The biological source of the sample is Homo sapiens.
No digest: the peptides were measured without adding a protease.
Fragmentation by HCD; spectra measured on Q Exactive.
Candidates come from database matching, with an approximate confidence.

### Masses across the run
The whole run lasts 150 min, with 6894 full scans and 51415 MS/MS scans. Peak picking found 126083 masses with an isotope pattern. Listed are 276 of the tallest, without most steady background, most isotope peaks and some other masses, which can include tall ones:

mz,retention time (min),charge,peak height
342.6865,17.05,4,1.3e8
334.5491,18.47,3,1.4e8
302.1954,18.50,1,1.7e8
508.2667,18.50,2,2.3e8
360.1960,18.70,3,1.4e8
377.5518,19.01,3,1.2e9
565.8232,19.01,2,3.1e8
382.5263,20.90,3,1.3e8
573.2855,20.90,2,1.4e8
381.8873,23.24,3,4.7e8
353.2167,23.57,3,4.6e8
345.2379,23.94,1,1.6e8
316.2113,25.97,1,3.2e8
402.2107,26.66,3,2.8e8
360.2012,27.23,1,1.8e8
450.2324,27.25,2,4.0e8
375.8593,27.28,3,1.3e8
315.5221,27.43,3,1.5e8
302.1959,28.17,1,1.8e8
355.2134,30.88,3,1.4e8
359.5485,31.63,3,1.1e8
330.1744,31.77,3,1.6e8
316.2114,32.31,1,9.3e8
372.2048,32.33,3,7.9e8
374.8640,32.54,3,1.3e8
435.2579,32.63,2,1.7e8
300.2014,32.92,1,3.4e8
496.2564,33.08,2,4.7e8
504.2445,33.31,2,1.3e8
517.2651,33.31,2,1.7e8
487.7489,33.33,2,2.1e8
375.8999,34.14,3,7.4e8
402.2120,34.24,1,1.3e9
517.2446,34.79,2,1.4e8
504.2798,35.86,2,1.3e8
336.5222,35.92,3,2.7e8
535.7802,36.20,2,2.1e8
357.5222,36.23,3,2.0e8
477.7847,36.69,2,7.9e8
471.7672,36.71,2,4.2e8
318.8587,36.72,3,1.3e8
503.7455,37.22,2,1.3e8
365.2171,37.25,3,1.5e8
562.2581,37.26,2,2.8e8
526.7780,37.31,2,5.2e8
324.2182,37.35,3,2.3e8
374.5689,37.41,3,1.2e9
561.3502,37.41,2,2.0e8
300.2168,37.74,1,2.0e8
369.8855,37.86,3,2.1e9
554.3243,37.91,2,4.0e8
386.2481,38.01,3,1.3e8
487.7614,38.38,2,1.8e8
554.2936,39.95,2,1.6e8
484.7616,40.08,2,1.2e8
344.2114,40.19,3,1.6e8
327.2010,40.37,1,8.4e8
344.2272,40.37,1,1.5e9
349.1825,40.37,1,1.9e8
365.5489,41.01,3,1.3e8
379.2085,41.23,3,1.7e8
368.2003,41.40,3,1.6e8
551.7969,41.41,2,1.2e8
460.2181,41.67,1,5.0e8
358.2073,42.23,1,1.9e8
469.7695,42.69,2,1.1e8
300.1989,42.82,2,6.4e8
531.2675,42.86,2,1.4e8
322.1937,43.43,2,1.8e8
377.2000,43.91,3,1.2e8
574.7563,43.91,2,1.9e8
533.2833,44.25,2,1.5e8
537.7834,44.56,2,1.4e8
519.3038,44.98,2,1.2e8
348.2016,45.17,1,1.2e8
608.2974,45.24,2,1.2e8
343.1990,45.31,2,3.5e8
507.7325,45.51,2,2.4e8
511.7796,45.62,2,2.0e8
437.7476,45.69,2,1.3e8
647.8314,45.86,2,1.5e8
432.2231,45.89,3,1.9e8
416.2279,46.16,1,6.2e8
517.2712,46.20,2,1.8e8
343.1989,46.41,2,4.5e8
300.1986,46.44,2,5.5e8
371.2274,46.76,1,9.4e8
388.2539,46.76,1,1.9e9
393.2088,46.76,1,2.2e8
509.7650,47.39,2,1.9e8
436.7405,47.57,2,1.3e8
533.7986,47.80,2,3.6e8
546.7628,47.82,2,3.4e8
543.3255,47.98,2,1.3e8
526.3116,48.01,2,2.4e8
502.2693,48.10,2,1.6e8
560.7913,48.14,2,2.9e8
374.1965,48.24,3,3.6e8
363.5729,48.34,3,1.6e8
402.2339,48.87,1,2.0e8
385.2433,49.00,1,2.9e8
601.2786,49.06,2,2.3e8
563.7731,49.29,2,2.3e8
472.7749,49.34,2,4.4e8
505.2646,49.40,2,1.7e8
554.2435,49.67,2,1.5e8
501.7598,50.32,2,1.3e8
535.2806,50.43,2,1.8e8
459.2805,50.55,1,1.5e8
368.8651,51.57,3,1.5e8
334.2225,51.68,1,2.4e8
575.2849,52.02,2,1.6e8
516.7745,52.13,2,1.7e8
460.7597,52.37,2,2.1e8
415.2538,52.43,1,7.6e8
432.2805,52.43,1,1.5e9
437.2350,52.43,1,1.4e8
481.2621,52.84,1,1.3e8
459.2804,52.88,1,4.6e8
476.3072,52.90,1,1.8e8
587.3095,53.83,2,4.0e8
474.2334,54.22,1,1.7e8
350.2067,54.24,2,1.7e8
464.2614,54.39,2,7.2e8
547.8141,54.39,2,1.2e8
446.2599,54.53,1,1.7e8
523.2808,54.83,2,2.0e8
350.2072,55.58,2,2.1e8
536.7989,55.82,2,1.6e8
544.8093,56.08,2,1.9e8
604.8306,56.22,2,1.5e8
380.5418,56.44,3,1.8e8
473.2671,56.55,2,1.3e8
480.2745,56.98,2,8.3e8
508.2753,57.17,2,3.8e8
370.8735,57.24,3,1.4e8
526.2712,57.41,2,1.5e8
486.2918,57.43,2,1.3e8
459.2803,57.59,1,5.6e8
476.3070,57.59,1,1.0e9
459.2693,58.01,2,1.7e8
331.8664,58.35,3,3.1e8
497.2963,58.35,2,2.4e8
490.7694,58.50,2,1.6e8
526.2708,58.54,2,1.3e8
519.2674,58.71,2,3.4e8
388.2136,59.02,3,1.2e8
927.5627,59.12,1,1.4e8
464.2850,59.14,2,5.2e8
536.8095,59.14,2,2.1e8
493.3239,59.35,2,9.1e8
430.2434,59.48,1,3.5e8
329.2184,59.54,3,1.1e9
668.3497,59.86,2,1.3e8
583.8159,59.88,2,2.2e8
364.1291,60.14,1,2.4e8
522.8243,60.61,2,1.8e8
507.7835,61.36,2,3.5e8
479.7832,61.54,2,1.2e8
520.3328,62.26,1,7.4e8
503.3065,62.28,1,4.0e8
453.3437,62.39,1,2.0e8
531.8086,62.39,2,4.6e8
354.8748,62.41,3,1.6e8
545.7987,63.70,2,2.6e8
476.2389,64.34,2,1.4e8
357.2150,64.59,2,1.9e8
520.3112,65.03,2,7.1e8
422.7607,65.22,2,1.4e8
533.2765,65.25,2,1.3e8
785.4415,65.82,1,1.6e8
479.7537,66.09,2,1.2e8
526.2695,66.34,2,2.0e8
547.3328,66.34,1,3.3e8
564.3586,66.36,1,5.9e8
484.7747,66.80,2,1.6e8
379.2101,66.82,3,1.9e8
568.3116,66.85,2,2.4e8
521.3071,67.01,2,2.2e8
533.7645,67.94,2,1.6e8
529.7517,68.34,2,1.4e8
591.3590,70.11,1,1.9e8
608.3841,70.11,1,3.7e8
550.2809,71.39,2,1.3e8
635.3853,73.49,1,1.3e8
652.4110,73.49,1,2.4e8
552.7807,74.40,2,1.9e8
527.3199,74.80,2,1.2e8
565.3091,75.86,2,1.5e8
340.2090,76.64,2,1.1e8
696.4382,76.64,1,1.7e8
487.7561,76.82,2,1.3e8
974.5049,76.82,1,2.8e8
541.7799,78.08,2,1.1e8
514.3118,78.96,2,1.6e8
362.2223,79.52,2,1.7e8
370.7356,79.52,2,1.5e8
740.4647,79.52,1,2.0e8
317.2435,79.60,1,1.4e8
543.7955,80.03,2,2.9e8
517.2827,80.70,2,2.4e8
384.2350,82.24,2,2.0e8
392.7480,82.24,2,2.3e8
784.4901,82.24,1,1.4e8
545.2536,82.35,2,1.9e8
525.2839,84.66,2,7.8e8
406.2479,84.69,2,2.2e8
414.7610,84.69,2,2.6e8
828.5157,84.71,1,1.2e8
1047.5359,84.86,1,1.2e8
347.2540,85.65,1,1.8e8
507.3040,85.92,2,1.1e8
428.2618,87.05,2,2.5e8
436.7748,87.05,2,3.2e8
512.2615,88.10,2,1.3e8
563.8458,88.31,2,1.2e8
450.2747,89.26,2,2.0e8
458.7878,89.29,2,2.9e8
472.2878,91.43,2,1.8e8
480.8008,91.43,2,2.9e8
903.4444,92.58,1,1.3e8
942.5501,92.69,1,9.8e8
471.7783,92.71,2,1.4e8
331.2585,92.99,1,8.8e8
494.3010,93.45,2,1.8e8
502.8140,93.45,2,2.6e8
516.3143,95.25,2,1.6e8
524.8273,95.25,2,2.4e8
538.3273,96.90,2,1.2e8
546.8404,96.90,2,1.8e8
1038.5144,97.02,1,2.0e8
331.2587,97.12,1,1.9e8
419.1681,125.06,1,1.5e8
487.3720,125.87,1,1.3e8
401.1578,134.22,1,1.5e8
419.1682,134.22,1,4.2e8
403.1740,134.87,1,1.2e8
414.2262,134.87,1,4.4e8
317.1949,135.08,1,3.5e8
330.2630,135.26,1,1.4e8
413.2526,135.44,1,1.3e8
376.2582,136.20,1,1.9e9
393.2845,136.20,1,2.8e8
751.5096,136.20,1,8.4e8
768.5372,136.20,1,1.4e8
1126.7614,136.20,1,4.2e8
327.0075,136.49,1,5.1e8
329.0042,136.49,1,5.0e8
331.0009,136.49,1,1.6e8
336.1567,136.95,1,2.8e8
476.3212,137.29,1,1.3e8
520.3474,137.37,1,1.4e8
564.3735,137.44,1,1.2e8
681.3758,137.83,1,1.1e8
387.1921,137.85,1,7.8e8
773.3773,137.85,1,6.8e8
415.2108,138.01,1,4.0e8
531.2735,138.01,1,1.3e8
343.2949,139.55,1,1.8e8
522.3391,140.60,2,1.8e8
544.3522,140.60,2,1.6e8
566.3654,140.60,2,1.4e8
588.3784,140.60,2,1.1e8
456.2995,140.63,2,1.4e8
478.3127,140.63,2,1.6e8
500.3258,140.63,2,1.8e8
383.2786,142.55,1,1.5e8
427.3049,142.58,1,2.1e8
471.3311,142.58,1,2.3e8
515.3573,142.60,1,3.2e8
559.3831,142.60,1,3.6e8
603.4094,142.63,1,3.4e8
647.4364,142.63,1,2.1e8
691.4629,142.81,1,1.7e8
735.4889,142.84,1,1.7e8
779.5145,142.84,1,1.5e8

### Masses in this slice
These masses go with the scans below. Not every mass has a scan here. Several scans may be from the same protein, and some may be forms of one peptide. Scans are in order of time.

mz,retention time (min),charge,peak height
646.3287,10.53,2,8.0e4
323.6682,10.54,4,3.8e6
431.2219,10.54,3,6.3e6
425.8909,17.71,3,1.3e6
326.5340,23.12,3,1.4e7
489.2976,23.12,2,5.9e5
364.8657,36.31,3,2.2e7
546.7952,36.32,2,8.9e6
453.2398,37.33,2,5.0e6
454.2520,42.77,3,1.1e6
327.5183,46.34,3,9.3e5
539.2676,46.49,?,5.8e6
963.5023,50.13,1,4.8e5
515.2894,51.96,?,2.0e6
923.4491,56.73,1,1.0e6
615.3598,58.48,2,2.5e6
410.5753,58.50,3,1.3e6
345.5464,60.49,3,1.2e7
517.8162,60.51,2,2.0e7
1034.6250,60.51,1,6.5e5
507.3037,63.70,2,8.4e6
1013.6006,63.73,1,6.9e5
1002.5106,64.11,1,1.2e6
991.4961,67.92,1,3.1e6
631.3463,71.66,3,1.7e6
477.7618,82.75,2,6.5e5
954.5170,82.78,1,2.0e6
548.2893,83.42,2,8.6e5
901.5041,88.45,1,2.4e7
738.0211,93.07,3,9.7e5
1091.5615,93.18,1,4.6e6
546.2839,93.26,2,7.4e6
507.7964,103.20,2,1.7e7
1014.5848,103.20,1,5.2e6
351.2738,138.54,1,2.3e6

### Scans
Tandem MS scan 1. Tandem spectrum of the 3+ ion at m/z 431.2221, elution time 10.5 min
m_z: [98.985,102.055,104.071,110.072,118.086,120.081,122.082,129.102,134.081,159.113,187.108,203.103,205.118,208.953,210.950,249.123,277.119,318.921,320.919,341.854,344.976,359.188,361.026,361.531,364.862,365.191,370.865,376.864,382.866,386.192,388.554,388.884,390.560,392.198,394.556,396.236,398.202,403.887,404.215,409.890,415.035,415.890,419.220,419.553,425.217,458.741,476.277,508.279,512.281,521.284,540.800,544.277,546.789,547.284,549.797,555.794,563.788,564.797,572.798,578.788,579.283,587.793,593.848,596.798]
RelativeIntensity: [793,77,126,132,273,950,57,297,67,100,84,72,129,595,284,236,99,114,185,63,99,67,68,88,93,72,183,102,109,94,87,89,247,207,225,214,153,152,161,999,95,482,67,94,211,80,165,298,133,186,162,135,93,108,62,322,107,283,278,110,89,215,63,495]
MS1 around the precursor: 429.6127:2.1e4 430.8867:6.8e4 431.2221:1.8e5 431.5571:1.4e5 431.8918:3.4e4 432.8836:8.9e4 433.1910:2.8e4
Candidate: FEKRHKNM[+15.9949]SV
Certainty: very likely
Protein: Small ribosomal subunit protein uS17 (RPS11, P62280)
Fragment ions:
ion	m/z
y1	118.086
y2	205.118
y8^2	508.279
y9^2	572.798
b2	277.119
b8^2	544.277
b9^2	587.793
y2-H2O	187.108
y8-CH4SO^2	476.277
y9-CH4SO^2	540.800
y9-H2O^2	563.788
b9-H2O^2	578.788
b9-NH3^2	579.283
a2	249.123
p-CH4SO^3	409.890
p-H2O^3	425.217
imm(E)	102.055
imm(H)	110.072
imm(F)	120.081

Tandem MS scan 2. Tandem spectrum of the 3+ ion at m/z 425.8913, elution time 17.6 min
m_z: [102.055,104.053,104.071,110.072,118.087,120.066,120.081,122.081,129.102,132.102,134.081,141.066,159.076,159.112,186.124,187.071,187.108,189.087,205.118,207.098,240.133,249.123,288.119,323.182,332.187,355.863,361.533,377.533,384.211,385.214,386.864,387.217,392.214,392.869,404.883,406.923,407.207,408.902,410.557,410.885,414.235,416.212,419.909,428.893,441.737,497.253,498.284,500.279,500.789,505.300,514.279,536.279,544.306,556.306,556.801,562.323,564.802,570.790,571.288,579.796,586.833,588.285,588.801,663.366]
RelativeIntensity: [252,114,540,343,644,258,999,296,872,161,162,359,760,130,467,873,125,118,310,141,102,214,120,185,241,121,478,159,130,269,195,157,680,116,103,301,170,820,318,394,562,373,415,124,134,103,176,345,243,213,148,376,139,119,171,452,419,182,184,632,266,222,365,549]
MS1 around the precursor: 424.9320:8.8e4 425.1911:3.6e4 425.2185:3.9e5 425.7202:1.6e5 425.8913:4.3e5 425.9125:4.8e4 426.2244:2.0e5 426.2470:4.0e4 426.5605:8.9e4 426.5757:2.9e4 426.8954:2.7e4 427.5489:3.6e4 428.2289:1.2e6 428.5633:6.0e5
Against scan 1, the neutral mass is about 15.99 Da lighter. Recurring here: that scan's y1 and y2. Shifted by that mass, divided by the ion's charge: that scan's b8^2 to 536.279, b9^2 to 579.796, y8^2 to 500.279, y9^2 to 564.802.
Candidate: FEKRHKNMSV
Certainty: very likely
Protein: Small ribosomal subunit protein uS17 (RPS11, P62280)
Fragment ions:
ion	m/z
y1	118.087
y2	205.118
y8^2	500.279
y9^2	564.802
b8^2	536.279
b9^2	579.796
y2-H2O	187.108
b9-H2O^2	570.790
b9-NH3^2	571.288
a2	249.123
imm(E)	102.055
imm(M)	104.053
imm(H)	110.072
imm(F)	120.081

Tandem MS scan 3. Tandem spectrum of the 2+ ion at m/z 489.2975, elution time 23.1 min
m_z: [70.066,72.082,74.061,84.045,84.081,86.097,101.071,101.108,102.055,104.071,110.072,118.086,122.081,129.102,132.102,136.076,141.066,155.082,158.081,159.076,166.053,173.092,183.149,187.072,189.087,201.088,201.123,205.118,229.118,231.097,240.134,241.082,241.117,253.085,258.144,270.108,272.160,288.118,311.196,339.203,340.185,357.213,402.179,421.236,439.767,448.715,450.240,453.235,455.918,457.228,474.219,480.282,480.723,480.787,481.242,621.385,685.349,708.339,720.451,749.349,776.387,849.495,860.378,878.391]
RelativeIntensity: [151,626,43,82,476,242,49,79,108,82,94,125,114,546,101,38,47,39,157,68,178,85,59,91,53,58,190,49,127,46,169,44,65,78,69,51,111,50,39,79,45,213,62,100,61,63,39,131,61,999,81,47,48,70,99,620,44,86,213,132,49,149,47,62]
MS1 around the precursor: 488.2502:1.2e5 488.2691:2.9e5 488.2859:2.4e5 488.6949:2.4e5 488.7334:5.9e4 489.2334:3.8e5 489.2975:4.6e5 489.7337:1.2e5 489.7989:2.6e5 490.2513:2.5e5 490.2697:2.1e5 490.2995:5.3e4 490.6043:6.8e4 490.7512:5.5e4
Candidate: KEVPIHRV
Certainty: near certain
Protein: Staphylococcal nuclease domain-containing protein 1 (SND1, Q7KZF4)
Fragment ions:
ion	m/z
y1	118.086
y5	621.385
y5^2	311.196
y6	720.451
y7	849.495
b2	258.144
b3	357.213
b2-H2O	240.134
b2-NH3	241.117
b3-H2O	339.203
b3-NH3	340.185
a1	101.108
p-NH3^2	480.787
imm(P)	70.066
imm(V)	72.082
imm(E-H2O)	84.045
imm(K-NH3)	84.081
imm(L/I)	86.097
imm(E)	102.055
imm(H)	110.072

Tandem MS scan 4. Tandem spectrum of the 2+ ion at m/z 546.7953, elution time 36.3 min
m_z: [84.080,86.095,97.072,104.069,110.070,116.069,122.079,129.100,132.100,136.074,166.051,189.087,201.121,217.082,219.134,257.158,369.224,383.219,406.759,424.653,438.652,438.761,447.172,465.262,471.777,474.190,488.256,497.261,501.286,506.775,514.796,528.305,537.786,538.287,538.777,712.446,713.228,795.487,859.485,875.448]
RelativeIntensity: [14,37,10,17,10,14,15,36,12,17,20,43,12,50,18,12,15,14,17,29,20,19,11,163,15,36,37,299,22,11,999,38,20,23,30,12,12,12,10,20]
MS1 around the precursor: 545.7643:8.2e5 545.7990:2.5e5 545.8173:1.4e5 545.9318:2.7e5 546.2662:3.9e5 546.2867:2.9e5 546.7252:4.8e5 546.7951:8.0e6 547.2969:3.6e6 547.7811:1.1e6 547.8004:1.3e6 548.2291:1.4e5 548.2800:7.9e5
Candidate: SEM[+15.9949]SRVIRV
Certainty: very likely
Protein: Kinesin-like protein KIF20B (KIF20B, Q96Q89)
Fragment ions:
ion	m/z
y7^2	438.761
b2	217.082
b8^2	488.256
y2-NH3	257.158
y6-NH3	712.446
y7-NH3	859.485
y7-CH4SO^2	406.759
a2	189.087
p-CH4SO^2	514.796
p-H2O^2	537.786
p-NH3^2	538.287
imm(L/I)	86.095

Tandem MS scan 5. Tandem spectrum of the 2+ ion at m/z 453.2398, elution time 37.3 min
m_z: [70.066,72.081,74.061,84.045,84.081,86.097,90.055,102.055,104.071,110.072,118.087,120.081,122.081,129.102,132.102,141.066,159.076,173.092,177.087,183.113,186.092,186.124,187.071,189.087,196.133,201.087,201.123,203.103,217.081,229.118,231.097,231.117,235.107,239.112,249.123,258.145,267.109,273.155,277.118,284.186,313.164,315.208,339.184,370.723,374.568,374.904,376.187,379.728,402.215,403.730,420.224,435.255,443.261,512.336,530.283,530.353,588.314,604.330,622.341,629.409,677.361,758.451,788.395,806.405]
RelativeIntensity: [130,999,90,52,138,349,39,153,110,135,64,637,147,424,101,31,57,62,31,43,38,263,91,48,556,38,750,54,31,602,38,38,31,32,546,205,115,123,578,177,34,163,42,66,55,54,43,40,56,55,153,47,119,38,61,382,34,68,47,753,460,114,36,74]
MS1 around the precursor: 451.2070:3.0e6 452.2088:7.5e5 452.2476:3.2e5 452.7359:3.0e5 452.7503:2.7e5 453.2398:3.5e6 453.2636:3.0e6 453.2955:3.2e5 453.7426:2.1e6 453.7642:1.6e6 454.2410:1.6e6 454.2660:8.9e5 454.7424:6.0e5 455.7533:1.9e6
Candidate: VEFSGKPAA
Certainty: near certain
Protein: Non-POU domain-containing octamer-binding protein (NONO, Q15233)
Fragment ions:
ion	m/z
y1	90.055
y3	258.145
y5	443.261
y7	677.361
y7^2	339.184
y8	806.405
b2	229.118
b3	376.187
y8-H2O	788.395
a2	201.123
internal-SGK	273.155
internal-FSGK	420.224
imm(P)	70.066
imm(V)	72.081
imm(E-H2O)	84.045
imm(K-NH3)	84.081
imm(E)	102.055
imm(F)	120.081

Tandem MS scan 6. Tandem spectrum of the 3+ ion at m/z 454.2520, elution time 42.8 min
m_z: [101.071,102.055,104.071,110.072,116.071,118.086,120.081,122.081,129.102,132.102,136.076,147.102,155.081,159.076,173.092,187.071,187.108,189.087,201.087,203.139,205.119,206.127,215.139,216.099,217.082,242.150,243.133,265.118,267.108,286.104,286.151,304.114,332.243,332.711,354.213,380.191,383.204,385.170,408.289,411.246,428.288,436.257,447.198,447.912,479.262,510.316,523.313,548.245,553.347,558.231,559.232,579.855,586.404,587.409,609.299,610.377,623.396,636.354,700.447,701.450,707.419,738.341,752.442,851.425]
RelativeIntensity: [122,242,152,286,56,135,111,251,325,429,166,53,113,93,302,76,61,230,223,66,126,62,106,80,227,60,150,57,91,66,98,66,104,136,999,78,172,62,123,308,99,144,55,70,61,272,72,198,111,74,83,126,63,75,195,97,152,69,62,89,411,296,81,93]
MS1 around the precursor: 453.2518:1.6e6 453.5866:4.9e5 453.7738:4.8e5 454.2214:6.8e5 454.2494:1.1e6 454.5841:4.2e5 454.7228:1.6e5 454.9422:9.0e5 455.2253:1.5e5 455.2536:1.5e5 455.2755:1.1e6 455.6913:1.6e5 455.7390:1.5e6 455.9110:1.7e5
Candidate: REPPEELVHRV
Certainty: very likely
Protein: Disintegrin and metalloproteinase domain-containing protein 17 (ADAM17, P78536)
Fragment ions:
ion	m/z
y1	118.086
y3	411.246
y3^2	206.127
y4	510.316
y5	623.396
y6	752.442
b2	286.151
b3	383.204
b5	609.299
b6	738.341
b7	851.425
internal-ELVH	479.262
imm(E)	102.055
imm(H)	110.072

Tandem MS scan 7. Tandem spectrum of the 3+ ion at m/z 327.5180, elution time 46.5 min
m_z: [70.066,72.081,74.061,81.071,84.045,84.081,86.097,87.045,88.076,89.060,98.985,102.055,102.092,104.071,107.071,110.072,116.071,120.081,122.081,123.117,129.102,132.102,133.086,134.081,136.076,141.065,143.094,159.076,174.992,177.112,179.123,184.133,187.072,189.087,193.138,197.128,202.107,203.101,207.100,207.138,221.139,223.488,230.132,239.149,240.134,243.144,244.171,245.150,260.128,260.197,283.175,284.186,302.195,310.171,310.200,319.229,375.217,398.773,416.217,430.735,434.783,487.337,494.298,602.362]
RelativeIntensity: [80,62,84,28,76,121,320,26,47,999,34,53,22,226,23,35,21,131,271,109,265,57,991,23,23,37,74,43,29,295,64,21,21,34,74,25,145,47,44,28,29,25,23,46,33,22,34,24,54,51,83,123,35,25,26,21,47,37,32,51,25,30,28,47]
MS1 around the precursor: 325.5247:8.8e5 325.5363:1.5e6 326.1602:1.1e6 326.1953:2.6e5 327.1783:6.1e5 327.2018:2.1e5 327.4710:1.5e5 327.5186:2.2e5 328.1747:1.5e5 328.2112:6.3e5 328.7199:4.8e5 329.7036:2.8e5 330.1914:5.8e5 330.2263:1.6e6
Candidate: SEKAASFKL
Certainty: very likely
Protein: Disintegrin and metalloproteinase domain-containing protein 17 (ADAM17, P78536)
Fragment ions:
ion	m/z
y1	132.102
y2	260.197
y4	494.298
y5^2	283.175
b4	416.217
y6-NH3^2	310.171
a2	189.087
imm(E-H2O)	84.045
imm(K-NH3)	84.081
imm(L/I)	86.097
imm(E)	102.055
imm(F)	120.081

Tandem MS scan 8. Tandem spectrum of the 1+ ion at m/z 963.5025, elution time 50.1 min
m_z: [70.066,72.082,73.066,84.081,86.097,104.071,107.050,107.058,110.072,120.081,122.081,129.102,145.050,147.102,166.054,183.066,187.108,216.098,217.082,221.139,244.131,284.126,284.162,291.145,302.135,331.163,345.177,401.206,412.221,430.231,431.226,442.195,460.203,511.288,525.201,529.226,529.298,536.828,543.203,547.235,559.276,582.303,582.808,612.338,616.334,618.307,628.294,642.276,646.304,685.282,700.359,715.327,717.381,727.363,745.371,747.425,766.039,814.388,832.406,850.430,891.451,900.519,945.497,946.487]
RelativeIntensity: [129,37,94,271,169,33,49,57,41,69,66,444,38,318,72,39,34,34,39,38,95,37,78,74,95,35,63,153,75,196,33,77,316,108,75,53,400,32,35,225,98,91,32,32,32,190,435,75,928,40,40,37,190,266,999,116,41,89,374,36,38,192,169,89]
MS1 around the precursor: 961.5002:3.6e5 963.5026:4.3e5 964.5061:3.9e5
Candidate: SEKDSVVSL
Certainty: near certain
Protein: Serum response factor-binding protein 1 (SRFBP1, Q8NEF9)
Fragment ions:
ion	m/z
y7	747.425
b2	217.082
b3	345.177
b4	460.203
b5	547.235
b6	646.304
b7	745.371
b8	832.406
b4-H2O	442.195
b5-H2O	529.226
b6-H2O	628.294
b7-H2O	727.363
b8-H2O	814.388
a6	618.307
a7	717.381
p-H2O	945.497
internal-SV	187.108
internal-KD	244.131
internal-DSV-H2O	284.126
internal-DSV	302.135
internal-KDS	331.163
internal-KDSV	430.231
imm(V)	72.082
imm(K-NH3)	84.081
imm(L/I)	86.097

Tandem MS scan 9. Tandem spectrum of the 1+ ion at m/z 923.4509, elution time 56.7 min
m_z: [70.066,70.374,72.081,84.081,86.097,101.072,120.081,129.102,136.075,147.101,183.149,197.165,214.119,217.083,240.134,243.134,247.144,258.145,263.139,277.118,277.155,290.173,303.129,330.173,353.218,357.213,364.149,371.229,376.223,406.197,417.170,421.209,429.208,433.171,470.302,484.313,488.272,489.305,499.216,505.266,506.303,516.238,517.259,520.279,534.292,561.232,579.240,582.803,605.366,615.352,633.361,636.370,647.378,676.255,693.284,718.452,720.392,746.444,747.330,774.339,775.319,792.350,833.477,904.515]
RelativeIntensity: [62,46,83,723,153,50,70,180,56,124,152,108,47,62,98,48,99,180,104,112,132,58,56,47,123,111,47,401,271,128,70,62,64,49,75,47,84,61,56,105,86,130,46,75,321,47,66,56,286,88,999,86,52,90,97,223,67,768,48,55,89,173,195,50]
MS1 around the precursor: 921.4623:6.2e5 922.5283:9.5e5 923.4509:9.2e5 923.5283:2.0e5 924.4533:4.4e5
Candidate: FESSQNVL
Certainty: very likely
Protein: Exportin-4 (XPO4, Q9C0E2)
Fragment ions:
ion	m/z
b2	277.118
b3	364.149
b5	579.240
b6	693.284
b7	792.350
b4-H2O	433.171
b5-H2O	561.232
b6-NH3	676.255
b7-H2O	774.339
b7-NH3	775.319
imm(V)	72.081
imm(L/I)	86.097
imm(Q)	101.072
imm(F)	120.081
Probable co-eluting peptide: KEIYVISA (1+, m/z 922.53): b2 258.145, y3 290.173, b3 371.229, b4 534.292, b5 633.361, b6 746.444, b7 833.477

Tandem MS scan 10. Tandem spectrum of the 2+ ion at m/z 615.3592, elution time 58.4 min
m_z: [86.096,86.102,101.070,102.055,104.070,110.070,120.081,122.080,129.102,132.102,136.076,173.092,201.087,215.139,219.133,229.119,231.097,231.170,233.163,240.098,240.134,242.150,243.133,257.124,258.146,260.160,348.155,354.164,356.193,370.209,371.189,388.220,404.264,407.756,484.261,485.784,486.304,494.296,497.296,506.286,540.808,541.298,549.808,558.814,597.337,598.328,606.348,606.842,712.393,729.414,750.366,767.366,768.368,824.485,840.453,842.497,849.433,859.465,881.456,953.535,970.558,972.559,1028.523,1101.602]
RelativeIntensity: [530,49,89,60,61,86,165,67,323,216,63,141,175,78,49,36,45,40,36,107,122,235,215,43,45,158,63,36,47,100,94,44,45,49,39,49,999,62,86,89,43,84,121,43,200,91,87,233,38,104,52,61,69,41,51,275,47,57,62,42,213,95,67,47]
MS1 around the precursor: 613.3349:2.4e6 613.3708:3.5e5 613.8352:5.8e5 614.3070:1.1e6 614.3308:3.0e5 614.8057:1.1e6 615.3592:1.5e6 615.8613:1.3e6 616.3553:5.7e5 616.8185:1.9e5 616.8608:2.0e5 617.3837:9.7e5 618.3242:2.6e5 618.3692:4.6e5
Candidate: KEKETLIQQL
Certainty: near certain
Protein: Kinesin-like protein KIF20B (KIF20B, Q96Q89)
Fragment ions:
ion	m/z
y1	132.102
y2	260.160
y3	388.220
y8	972.559
y9	1101.602
b2	258.146
b6	729.414
b7	842.497
b8	970.558
b8^2	485.784
b9^2	549.808
y2-H2O	242.150
y2-NH3	243.133
y3-H2O	370.209
y3-NH3	371.189
b2-H2O	240.134
b5-H2O	598.328
b6-NH3	712.393
b7-H2O	824.485
b8-NH3	953.535
b9-H2O^2	540.808
b9-NH3^2	541.298
p-H2O^2	606.348
p-NH3^2	606.842
internal-TL	215.139
internal-ET	231.097
internal-QQ	257.124
imm(L/I)	86.096
imm(Q)	101.070
imm(E)	102.055

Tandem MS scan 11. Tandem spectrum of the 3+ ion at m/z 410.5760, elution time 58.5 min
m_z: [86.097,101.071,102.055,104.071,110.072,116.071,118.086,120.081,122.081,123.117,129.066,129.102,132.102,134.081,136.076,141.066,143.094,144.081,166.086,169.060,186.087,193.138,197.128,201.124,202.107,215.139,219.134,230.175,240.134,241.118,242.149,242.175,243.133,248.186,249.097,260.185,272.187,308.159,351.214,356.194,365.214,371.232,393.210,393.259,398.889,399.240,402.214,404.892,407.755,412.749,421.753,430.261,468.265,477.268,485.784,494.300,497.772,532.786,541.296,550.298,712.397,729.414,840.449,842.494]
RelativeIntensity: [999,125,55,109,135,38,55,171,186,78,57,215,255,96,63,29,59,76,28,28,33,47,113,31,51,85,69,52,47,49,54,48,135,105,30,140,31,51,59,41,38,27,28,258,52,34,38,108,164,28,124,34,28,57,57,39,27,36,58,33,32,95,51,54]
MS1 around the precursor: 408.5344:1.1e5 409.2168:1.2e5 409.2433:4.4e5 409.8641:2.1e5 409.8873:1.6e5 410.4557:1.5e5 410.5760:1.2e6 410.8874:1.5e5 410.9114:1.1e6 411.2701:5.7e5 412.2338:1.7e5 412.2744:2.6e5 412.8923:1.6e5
Same neutral mass as scan 10, in a different charge state and at about the same time. Recurring here: scan 10's b6, b7, b8^2 and y1.
Candidate: KEKETLIQQL
Certainty: very likely
Protein: Kinesin-like protein KIF20B (KIF20B, Q96Q89)
Fragment ions:
ion	m/z
y1	132.102
b6	729.414
b6^2	365.214
b7	842.494
b7^2	421.753
b8^2	485.784
y2-H2O	242.149
y2-NH3	243.133
b2-H2O	240.134
b2-NH3	241.118
b6-NH3	712.397
b7-H2O^2	412.749
b8-NH3^2	477.268
b9-NH3^2	541.296
p-NH3^3	404.892
imm(L/I)	86.097
imm(Q)	101.071
imm(E)	102.055

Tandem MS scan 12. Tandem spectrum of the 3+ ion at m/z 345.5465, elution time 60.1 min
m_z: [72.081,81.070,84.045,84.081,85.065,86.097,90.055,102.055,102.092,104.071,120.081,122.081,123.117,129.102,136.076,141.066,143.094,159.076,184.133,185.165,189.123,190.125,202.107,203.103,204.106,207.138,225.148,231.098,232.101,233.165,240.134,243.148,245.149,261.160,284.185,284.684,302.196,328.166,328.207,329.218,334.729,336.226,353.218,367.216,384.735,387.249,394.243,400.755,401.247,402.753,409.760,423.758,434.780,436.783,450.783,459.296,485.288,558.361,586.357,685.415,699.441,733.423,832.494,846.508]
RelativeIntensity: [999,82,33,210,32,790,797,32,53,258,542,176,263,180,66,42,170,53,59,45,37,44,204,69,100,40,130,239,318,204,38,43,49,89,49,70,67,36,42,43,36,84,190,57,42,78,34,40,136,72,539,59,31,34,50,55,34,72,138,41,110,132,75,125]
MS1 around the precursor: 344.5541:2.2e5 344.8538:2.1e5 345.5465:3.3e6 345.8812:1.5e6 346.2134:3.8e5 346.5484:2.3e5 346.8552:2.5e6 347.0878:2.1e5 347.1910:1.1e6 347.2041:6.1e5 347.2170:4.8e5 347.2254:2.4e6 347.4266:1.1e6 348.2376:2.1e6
Candidate: KEKSIFLVA
Certainty: near certain
Protein: Signal peptidase complex subunit 2 (SPCS2, Q15005)
Fragment ions:
ion	m/z
y1	90.055
y2	189.123
b5	586.357
b6	733.423
b6^2	367.216
b7	846.508
b7^2	423.758
b2-H2O	240.134
a5	558.361
internal-IF-CO	233.165
internal-IF	261.160
internal-KSI	329.218
imm(V)	72.081
imm(E-H2O)	84.045
imm(K-NH3)	84.081
imm(L/I)	86.097
imm(E)	102.055
imm(F)	120.081

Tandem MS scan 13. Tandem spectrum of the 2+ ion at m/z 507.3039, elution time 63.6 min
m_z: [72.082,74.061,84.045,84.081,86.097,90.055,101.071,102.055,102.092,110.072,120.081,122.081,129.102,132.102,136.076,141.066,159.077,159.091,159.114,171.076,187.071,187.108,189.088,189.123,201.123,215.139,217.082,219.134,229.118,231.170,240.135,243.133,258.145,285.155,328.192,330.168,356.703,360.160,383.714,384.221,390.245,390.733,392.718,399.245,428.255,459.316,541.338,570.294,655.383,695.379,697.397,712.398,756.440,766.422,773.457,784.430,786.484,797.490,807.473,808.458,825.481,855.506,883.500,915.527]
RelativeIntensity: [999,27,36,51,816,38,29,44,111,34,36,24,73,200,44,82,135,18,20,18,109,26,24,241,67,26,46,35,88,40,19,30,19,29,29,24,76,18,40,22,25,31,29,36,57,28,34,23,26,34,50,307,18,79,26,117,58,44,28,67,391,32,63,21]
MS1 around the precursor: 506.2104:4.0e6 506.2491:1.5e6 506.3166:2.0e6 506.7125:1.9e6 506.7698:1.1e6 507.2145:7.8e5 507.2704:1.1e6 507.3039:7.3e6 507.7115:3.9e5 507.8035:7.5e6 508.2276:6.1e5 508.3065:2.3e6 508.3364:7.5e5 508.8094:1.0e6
Candidate: KEAVLNGLVA
Certainty: near certain
Protein: ATP synthase F(0) complex subunit g, mitochondrial (ATP5MG, O75964)
Fragment ions:
ion	m/z
y1	90.055
y2	189.123
b2	258.145
b4	428.255
b5	541.338
b6	655.383
b6^2	328.192
b7	712.398
b7^2	356.703
b8	825.481
b2-H2O	240.135
b7-NH3	695.379
b8-H2O	807.473
b8-NH3	808.458
a8	797.490
internal-LNG	285.155
imm(V)	72.082
imm(E-H2O)	84.045
imm(K-NH3)	84.081
imm(L/I)	86.097
imm(E)	102.055

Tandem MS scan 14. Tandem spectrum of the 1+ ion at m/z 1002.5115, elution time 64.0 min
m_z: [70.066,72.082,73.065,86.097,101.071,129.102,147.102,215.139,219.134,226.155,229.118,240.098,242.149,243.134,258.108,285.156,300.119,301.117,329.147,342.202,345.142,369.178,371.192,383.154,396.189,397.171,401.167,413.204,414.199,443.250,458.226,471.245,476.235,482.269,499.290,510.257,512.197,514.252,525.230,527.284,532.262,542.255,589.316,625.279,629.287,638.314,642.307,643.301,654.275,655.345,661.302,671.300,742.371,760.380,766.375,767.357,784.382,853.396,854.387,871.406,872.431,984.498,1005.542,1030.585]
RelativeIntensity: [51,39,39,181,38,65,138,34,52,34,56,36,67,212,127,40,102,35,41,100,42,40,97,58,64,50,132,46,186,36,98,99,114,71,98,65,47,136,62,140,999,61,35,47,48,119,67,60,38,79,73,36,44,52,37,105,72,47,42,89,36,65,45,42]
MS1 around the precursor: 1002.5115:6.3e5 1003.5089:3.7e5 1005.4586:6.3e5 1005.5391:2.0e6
Candidate: LEGNIQESL
Certainty: near certain
Protein: BBSome complex member BBS4 (BBS4, Q96RK4)
Fragment ions:
ion	m/z
y2	219.134
y4	476.235
y5	589.316
y7	760.380
b2	243.134
b4	414.199
b5	527.284
b6	655.345
b7	784.382
b8	871.406
y4-H2O	458.226
y7-H2O	742.371
b4-H2O	396.189
b4-NH3	397.171
b5-NH3	510.257
b6-NH3	638.314
b7-H2O	766.375
b7-NH3	767.357
b8-H2O	853.396
b8-NH3	854.387
a2	215.139
a5	499.290
p-H2O	984.498
internal-GNI	285.156
internal-EGN	301.117
internal-QES	345.142
internal-IQE	371.192
imm(L/I)	86.097
imm(Q)	101.071

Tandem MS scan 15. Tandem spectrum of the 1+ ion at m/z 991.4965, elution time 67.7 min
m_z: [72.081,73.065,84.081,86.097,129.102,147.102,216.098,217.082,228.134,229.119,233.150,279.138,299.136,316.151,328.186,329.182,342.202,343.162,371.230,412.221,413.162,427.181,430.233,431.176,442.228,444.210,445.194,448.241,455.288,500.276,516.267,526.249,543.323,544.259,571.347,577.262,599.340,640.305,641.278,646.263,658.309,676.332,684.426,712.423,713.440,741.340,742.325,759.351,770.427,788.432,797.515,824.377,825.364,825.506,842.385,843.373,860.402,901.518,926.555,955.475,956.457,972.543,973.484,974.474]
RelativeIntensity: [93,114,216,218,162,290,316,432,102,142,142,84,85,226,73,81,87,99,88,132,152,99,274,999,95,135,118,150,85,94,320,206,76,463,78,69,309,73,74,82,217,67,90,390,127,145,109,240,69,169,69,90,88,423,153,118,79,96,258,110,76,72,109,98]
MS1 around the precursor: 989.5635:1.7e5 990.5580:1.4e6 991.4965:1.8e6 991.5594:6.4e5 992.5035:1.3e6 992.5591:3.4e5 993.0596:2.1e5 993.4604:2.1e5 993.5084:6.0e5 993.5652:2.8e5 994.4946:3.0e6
Candidate: SEVDINTTL
Certainty: near certain
Protein: Exportin-4 (XPO4, Q9C0E2)
Fragment ions:
ion	m/z
y2	233.150
y4	448.241
b2	217.082
b3	316.151
b4	431.176
b5	544.259
b6	658.309
b7	759.351
b8	860.402
y4-H2O	430.233
b4-H2O	413.162
b5-H2O	526.249
b6-NH3	641.278
b7-H2O	741.340
b7-NH3	742.325
b8-H2O	842.385
b8-NH3	843.373
a5	516.267
p-H2O	973.484
p-NH3	974.474
internal-NT	216.098
internal-IN	228.134
internal-EV	229.119
internal-VDI	328.186
internal-INT	329.182
internal-DIN	343.162
internal-VDIN	442.228
internal-DINT	444.210
imm(V)	72.081
imm(L/I)	86.097
Probable co-eluting peptide: KELEVLLM[+15.9949] (1+, m/z 990.56): y2 279.138, b3 371.230, b5 599.340, b6 712.423, b7 825.506

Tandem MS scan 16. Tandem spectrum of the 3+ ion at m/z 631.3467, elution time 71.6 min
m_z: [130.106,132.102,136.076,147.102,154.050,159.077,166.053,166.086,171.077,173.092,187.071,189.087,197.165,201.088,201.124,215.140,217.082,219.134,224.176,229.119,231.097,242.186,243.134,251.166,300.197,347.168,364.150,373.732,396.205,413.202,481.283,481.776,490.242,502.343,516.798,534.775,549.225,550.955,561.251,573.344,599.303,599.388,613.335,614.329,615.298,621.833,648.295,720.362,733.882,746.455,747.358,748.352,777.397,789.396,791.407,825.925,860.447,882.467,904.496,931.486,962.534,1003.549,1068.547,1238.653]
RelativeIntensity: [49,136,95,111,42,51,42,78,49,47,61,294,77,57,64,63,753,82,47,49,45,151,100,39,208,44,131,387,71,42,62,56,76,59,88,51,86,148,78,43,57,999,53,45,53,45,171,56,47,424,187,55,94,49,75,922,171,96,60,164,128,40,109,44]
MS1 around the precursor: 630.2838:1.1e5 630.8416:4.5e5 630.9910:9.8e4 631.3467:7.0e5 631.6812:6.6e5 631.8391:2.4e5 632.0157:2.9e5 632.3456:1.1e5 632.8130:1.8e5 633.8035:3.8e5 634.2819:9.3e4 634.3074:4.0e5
Candidate: KLPSVEGLHAIVVSDRDG
Certainty: near certain
Protein: Ragulator complex protein LAMTOR3 (LAMTOR3, Q9UHA4)
Fragment ions:
ion	m/z
y3	347.168
y5	549.225
y6	648.295
y7	747.358
y8	860.447
y9	931.486
y10	1068.547
y10^2	534.775
y12	1238.653
y14^2	733.882
y15^2	777.397
y16^2	825.925
y16^3	550.955
y17^2	882.467
b2	242.186
b9^2	481.283
b10^2	516.798
b11^2	573.344
b2-H2O	224.176
internal-PSVE	413.202

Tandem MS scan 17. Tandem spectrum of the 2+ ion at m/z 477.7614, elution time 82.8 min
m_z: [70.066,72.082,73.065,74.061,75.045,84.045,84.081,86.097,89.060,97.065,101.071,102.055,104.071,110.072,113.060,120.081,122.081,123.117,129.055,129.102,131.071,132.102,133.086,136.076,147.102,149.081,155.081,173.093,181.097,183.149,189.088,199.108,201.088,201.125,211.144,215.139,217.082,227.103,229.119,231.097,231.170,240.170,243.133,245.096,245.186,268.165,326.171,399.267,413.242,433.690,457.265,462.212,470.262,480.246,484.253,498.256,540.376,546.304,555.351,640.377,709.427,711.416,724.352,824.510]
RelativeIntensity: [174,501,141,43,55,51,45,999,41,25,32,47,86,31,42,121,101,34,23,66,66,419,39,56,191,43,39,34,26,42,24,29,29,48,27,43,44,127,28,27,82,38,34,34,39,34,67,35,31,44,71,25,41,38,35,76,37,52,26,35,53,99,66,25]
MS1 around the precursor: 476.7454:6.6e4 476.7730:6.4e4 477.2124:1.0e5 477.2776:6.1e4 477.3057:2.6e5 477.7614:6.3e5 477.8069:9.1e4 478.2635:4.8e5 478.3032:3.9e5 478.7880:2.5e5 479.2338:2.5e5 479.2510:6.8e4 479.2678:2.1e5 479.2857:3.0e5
Candidate: TEGPIPEVL
Certainty: very likely
Protein: Cathepsin D (CTSD, P07339)
Fragment ions:
ion	m/z
y1	132.102
y2	231.170
y4	457.265
b2	231.097
b5	498.256
b7	724.352
b5-H2O	480.246
a1	74.061
a5	470.262
internal-GP	155.081
internal-PI-CO	183.149
internal-PE-CO	199.108
internal-EV-CO	201.125
internal-PI	211.144
internal-PE	227.103
internal-EV	229.119
internal-GPI	268.165
internal-PEV	326.171
imm(P)	70.066
imm(V)	72.082
imm(E-H2O)	84.045
imm(L/I)	86.097
imm(E)	102.055

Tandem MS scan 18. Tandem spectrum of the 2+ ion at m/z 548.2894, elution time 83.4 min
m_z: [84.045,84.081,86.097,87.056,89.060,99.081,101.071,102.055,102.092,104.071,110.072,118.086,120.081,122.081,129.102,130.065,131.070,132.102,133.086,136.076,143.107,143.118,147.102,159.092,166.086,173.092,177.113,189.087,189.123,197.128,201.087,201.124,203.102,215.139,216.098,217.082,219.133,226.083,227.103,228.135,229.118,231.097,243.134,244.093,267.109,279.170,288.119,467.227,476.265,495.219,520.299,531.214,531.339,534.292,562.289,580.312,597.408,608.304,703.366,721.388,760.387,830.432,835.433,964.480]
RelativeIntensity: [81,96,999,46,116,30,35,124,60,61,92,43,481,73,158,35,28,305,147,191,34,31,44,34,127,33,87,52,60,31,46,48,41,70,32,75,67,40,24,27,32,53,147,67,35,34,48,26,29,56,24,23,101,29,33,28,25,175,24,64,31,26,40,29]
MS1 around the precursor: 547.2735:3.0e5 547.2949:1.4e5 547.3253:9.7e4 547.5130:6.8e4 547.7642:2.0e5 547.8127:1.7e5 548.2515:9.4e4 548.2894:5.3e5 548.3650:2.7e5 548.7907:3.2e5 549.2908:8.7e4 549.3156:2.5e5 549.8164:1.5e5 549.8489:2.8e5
Candidate: KELYPEFGL
Certainty: very likely
Protein: DNA repair protein SWI5 homolog (SWI5, Q1ZZU3)
Fragment ions:
ion	m/z
y1	132.102
y2	189.123
y5	562.289
b4	534.292
b6	760.387
b8	964.480
internal-EL-CO	215.139
internal-PE	227.103
internal-EL	243.134
imm(E-H2O)	84.045
imm(K-NH3)	84.081
imm(L/I)	86.097
imm(E)	102.055
imm(F)	120.081
imm(Y)	136.076

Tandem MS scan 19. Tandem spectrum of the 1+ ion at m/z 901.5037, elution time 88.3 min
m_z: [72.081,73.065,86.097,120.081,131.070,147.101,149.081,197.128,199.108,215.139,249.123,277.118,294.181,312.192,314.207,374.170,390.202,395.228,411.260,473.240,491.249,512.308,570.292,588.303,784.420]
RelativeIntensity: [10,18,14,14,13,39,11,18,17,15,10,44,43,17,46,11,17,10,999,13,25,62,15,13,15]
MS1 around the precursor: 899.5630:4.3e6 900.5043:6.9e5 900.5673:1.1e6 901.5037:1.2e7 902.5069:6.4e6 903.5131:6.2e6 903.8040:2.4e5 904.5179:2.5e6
Candidate: FEITPPVV
Certainty: near certain
Protein: Nucleophosmin (NPM1, P06748)
Fragment ions:
ion	m/z
y3	314.207
y4	411.260
y5	512.308
b2	277.118
b3	390.202
b4	491.249
b5	588.303
b7	784.420
b4-H2O	473.240
b5-H2O	570.292
a2	249.123
internal-PV	197.128
internal-TP	199.108
internal-IT	215.139
internal-PPV	294.181
internal-ITP	312.192
internal-TPPV	395.228
imm(V)	72.081
imm(L/I)	86.097
imm(F)	120.081

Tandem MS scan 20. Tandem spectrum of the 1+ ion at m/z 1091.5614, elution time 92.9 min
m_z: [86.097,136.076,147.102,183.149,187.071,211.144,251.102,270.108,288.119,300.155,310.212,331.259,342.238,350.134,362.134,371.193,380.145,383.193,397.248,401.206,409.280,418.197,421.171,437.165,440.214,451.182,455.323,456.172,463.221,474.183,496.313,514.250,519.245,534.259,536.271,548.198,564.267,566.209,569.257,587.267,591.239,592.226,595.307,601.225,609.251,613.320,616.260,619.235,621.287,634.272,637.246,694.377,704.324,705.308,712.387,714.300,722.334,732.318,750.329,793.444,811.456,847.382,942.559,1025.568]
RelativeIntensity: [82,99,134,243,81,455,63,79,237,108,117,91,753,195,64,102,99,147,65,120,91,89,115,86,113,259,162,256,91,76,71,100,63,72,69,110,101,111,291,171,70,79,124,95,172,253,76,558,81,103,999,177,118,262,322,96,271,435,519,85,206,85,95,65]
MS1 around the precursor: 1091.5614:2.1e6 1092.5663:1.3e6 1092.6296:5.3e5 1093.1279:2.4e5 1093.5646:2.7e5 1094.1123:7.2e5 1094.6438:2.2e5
Candidate: GEYSEAIPIL
Certainty: near certain
Protein: Peptidyl-prolyl cis-trans isomerase FKBP8 (FKBP8, Q14318)
Fragment ions:
ion	m/z
y3	342.238
y4	455.323
b2	187.071
b3	350.134
b4	437.165
b5	566.209
b6	637.246
b7	750.329
b8	847.382
b5-H2O	548.198
b6-H2O	619.235
b7-H2O	732.318
a6	609.251
a7	722.334
internal-SEA-H2O	270.108
internal-SEA	288.119
internal-EYS-H2O	362.134
internal-EYS	380.145
internal-SEAI	401.206
internal-YSEA	451.182
imm(L/I)	86.097
imm(Y)	136.076

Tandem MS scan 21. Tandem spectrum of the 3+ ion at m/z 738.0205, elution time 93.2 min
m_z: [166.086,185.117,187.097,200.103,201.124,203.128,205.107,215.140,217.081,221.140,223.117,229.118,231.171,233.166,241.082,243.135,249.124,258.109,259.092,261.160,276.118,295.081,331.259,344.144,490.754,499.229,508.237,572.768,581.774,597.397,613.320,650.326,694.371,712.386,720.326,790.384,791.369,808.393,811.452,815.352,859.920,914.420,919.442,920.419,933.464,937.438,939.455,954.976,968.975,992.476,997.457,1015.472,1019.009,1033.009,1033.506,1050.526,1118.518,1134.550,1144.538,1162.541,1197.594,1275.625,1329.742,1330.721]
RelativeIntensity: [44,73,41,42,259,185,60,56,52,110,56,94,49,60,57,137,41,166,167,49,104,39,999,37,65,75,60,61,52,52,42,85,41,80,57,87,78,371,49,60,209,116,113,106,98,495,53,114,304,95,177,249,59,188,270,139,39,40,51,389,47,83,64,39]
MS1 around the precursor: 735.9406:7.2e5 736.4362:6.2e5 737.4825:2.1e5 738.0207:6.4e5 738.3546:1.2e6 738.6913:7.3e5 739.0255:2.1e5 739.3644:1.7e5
Candidate: not identified

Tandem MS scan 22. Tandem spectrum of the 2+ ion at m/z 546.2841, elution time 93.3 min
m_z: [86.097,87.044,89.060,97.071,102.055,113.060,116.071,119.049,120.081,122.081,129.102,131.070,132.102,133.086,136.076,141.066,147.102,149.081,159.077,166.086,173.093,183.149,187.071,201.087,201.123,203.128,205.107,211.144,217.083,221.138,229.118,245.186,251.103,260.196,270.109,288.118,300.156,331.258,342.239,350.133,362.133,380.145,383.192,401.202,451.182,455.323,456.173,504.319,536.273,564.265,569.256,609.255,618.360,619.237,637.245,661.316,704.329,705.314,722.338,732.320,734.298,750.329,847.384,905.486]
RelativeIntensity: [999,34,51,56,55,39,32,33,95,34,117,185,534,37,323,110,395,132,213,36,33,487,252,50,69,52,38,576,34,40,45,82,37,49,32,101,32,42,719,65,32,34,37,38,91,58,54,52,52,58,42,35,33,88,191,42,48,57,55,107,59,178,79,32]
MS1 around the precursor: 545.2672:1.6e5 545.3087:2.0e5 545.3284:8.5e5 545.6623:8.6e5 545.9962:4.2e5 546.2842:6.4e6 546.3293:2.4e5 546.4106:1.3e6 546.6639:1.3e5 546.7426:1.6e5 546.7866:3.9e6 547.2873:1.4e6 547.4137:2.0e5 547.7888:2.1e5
The same neutral mass as scan 20, in a different charge state and at about the same time. Recurring here: scan 20's b2, b3, b6, b7, b8, y3 and y4.
Candidate: GEYSEAIPIL
Certainty: near certain
Protein: Peptidyl-prolyl cis-trans isomerase FKBP8 (FKBP8, Q14318)
Fragment ions:
ion	m/z
y1	132.102
y2	245.186
y3	342.239
y4	455.323
b2	187.071
b3	350.133
b6	637.245
b7	750.329
b8	847.384
b6-H2O	619.237
b7-H2O	732.320
a2	159.077
a6	609.255
a7	722.338
internal-EA-CO	173.093
internal-IP-CO	183.149
internal-EA	201.087
internal-IP	211.144
internal-SE	217.083
internal-YS	251.103
internal-SEA-H2O	270.109
internal-SEA	288.118
internal-EYS-H2O	362.133
internal-EYS	380.145
internal-SEAI	401.202
internal-YSEA	451.182
imm(L/I)	86.097
imm(E)	102.055
imm(Y)	136.076

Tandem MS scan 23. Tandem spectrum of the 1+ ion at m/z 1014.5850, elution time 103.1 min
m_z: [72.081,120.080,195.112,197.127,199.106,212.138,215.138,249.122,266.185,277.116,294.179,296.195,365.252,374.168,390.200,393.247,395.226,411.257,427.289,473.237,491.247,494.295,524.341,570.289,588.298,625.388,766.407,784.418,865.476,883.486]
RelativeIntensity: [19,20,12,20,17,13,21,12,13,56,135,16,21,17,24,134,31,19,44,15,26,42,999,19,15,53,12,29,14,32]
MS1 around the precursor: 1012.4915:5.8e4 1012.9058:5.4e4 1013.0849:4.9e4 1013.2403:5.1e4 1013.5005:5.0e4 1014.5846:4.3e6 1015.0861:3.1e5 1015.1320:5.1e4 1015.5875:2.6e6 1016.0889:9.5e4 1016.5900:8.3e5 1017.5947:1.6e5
Relative to scan 19, this peptide measures about 113.08 Da heavier. Shared peaks include scan 19's b2, b3, b4, b5 and b7. Shifted by that mass: scan 19's y3 to 427.289 (y4 here), y4 to 524.341 (y5 here), y5 to 625.388 (y6 here).
Candidate: FEITPPVVL
Certainty: near certain
Protein: Nucleophosmin (NPM1, P06748)
Fragment ions:
ion	m/z
y4	427.289
y5	524.341
y6	625.388
b2	277.116
b3	390.200
b4	491.247
b5	588.298
b7	784.418
b8	883.486
b4-H2O	473.237
b5-H2O	570.289
b7-H2O	766.407
b8-H2O	865.476
a2	249.122
internal-PP	195.112
internal-PV	197.127
internal-TP	199.106
internal-IT	215.138
internal-PPV	294.179
internal-PVV	296.195
internal-PPVV	393.247
internal-TPPV	395.226
imm(V)	72.081
imm(F)	120.080

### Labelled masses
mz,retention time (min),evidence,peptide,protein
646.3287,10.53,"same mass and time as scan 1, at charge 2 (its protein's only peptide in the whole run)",FEKRHKNM[+15.9949]SV,RPS11 (rests on one peptide)
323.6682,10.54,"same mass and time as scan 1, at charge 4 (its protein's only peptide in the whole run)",FEKRHKNM[+15.9949]SV,RPS11 (rests on one peptide)
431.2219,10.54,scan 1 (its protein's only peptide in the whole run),FEKRHKNM[+15.9949]SV,RPS11 (rests on one peptide)
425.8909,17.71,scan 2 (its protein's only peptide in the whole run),FEKRHKNMSV,RPS11 (rests on one peptide)
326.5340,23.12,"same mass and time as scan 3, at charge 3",KEVPIHRV,SND1
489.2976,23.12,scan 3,KEVPIHRV,SND1
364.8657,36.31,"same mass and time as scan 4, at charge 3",SEM[+15.9949]SRVIRV,KIF20B
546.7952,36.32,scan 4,SEM[+15.9949]SRVIRV,KIF20B
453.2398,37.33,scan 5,VEFSGKPAA,NONO
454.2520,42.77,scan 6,REPPEELVHRV,ADAM17
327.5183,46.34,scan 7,SEKAASFKL,ADAM17
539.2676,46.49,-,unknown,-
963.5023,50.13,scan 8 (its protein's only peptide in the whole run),SEKDSVVSL,SRFBP1 (rests on one peptide)
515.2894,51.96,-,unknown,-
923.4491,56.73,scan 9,FESSQNVL,XPO4
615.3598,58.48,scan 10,KEKETLIQQL,KIF20B
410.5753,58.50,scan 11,KEKETLIQQL,KIF20B
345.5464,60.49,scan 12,KEKSIFLVA,SPCS2
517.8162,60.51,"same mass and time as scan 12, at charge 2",KEKSIFLVA,SPCS2
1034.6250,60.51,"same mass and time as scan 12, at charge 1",KEKSIFLVA,SPCS2
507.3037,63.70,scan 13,KEAVLNGLVA,ATP5MG
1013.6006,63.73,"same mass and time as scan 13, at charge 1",KEAVLNGLVA,ATP5MG
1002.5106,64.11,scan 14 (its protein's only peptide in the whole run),LEGNIQESL,BBS4 (rests on one peptide)
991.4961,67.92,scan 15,SEVDINTTL,XPO4
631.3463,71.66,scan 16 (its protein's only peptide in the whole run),KLPSVEGLHAIVVSDRDG,LAMTOR3 (rests on one peptide)
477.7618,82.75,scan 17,TEGPIPEVL,CTSD
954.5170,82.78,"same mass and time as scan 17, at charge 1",TEGPIPEVL,CTSD
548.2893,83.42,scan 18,KELYPEFGL,SWI5
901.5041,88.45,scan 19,FEITPPVV,NPM1
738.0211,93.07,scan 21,unknown,-
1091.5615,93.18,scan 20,GEYSEAIPIL,FKBP8
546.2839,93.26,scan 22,GEYSEAIPIL,FKBP8
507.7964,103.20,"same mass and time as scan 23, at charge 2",FEITPPVVL,NPM1
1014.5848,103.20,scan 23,FEITPPVVL,NPM1
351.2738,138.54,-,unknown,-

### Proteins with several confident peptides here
- Scans 4, 10 and 11: 2 peptides of Kinesin-like protein KIF20B (KIF20B, Q96Q89). These scans cover residues 365-373 and 1115-1124 of its 1820 residues.
- Scans 6 and 7: 2 peptides of Disintegrin and metalloproteinase domain-containing protein 17 (ADAM17, P78536). These scans cover residues 202-212 and 803-811 of its 824 residues.
- Scans 9 and 15: 2 peptides of Exportin-4 (XPO4, Q9C0E2). These scans cover residues 251-258 and 574-582 of its 1151 residues.
- Scans 19 and 23: 2 peptides of Nucleophosmin (NPM1, P06748). These scans cover residues 92-100 of its 294 residues.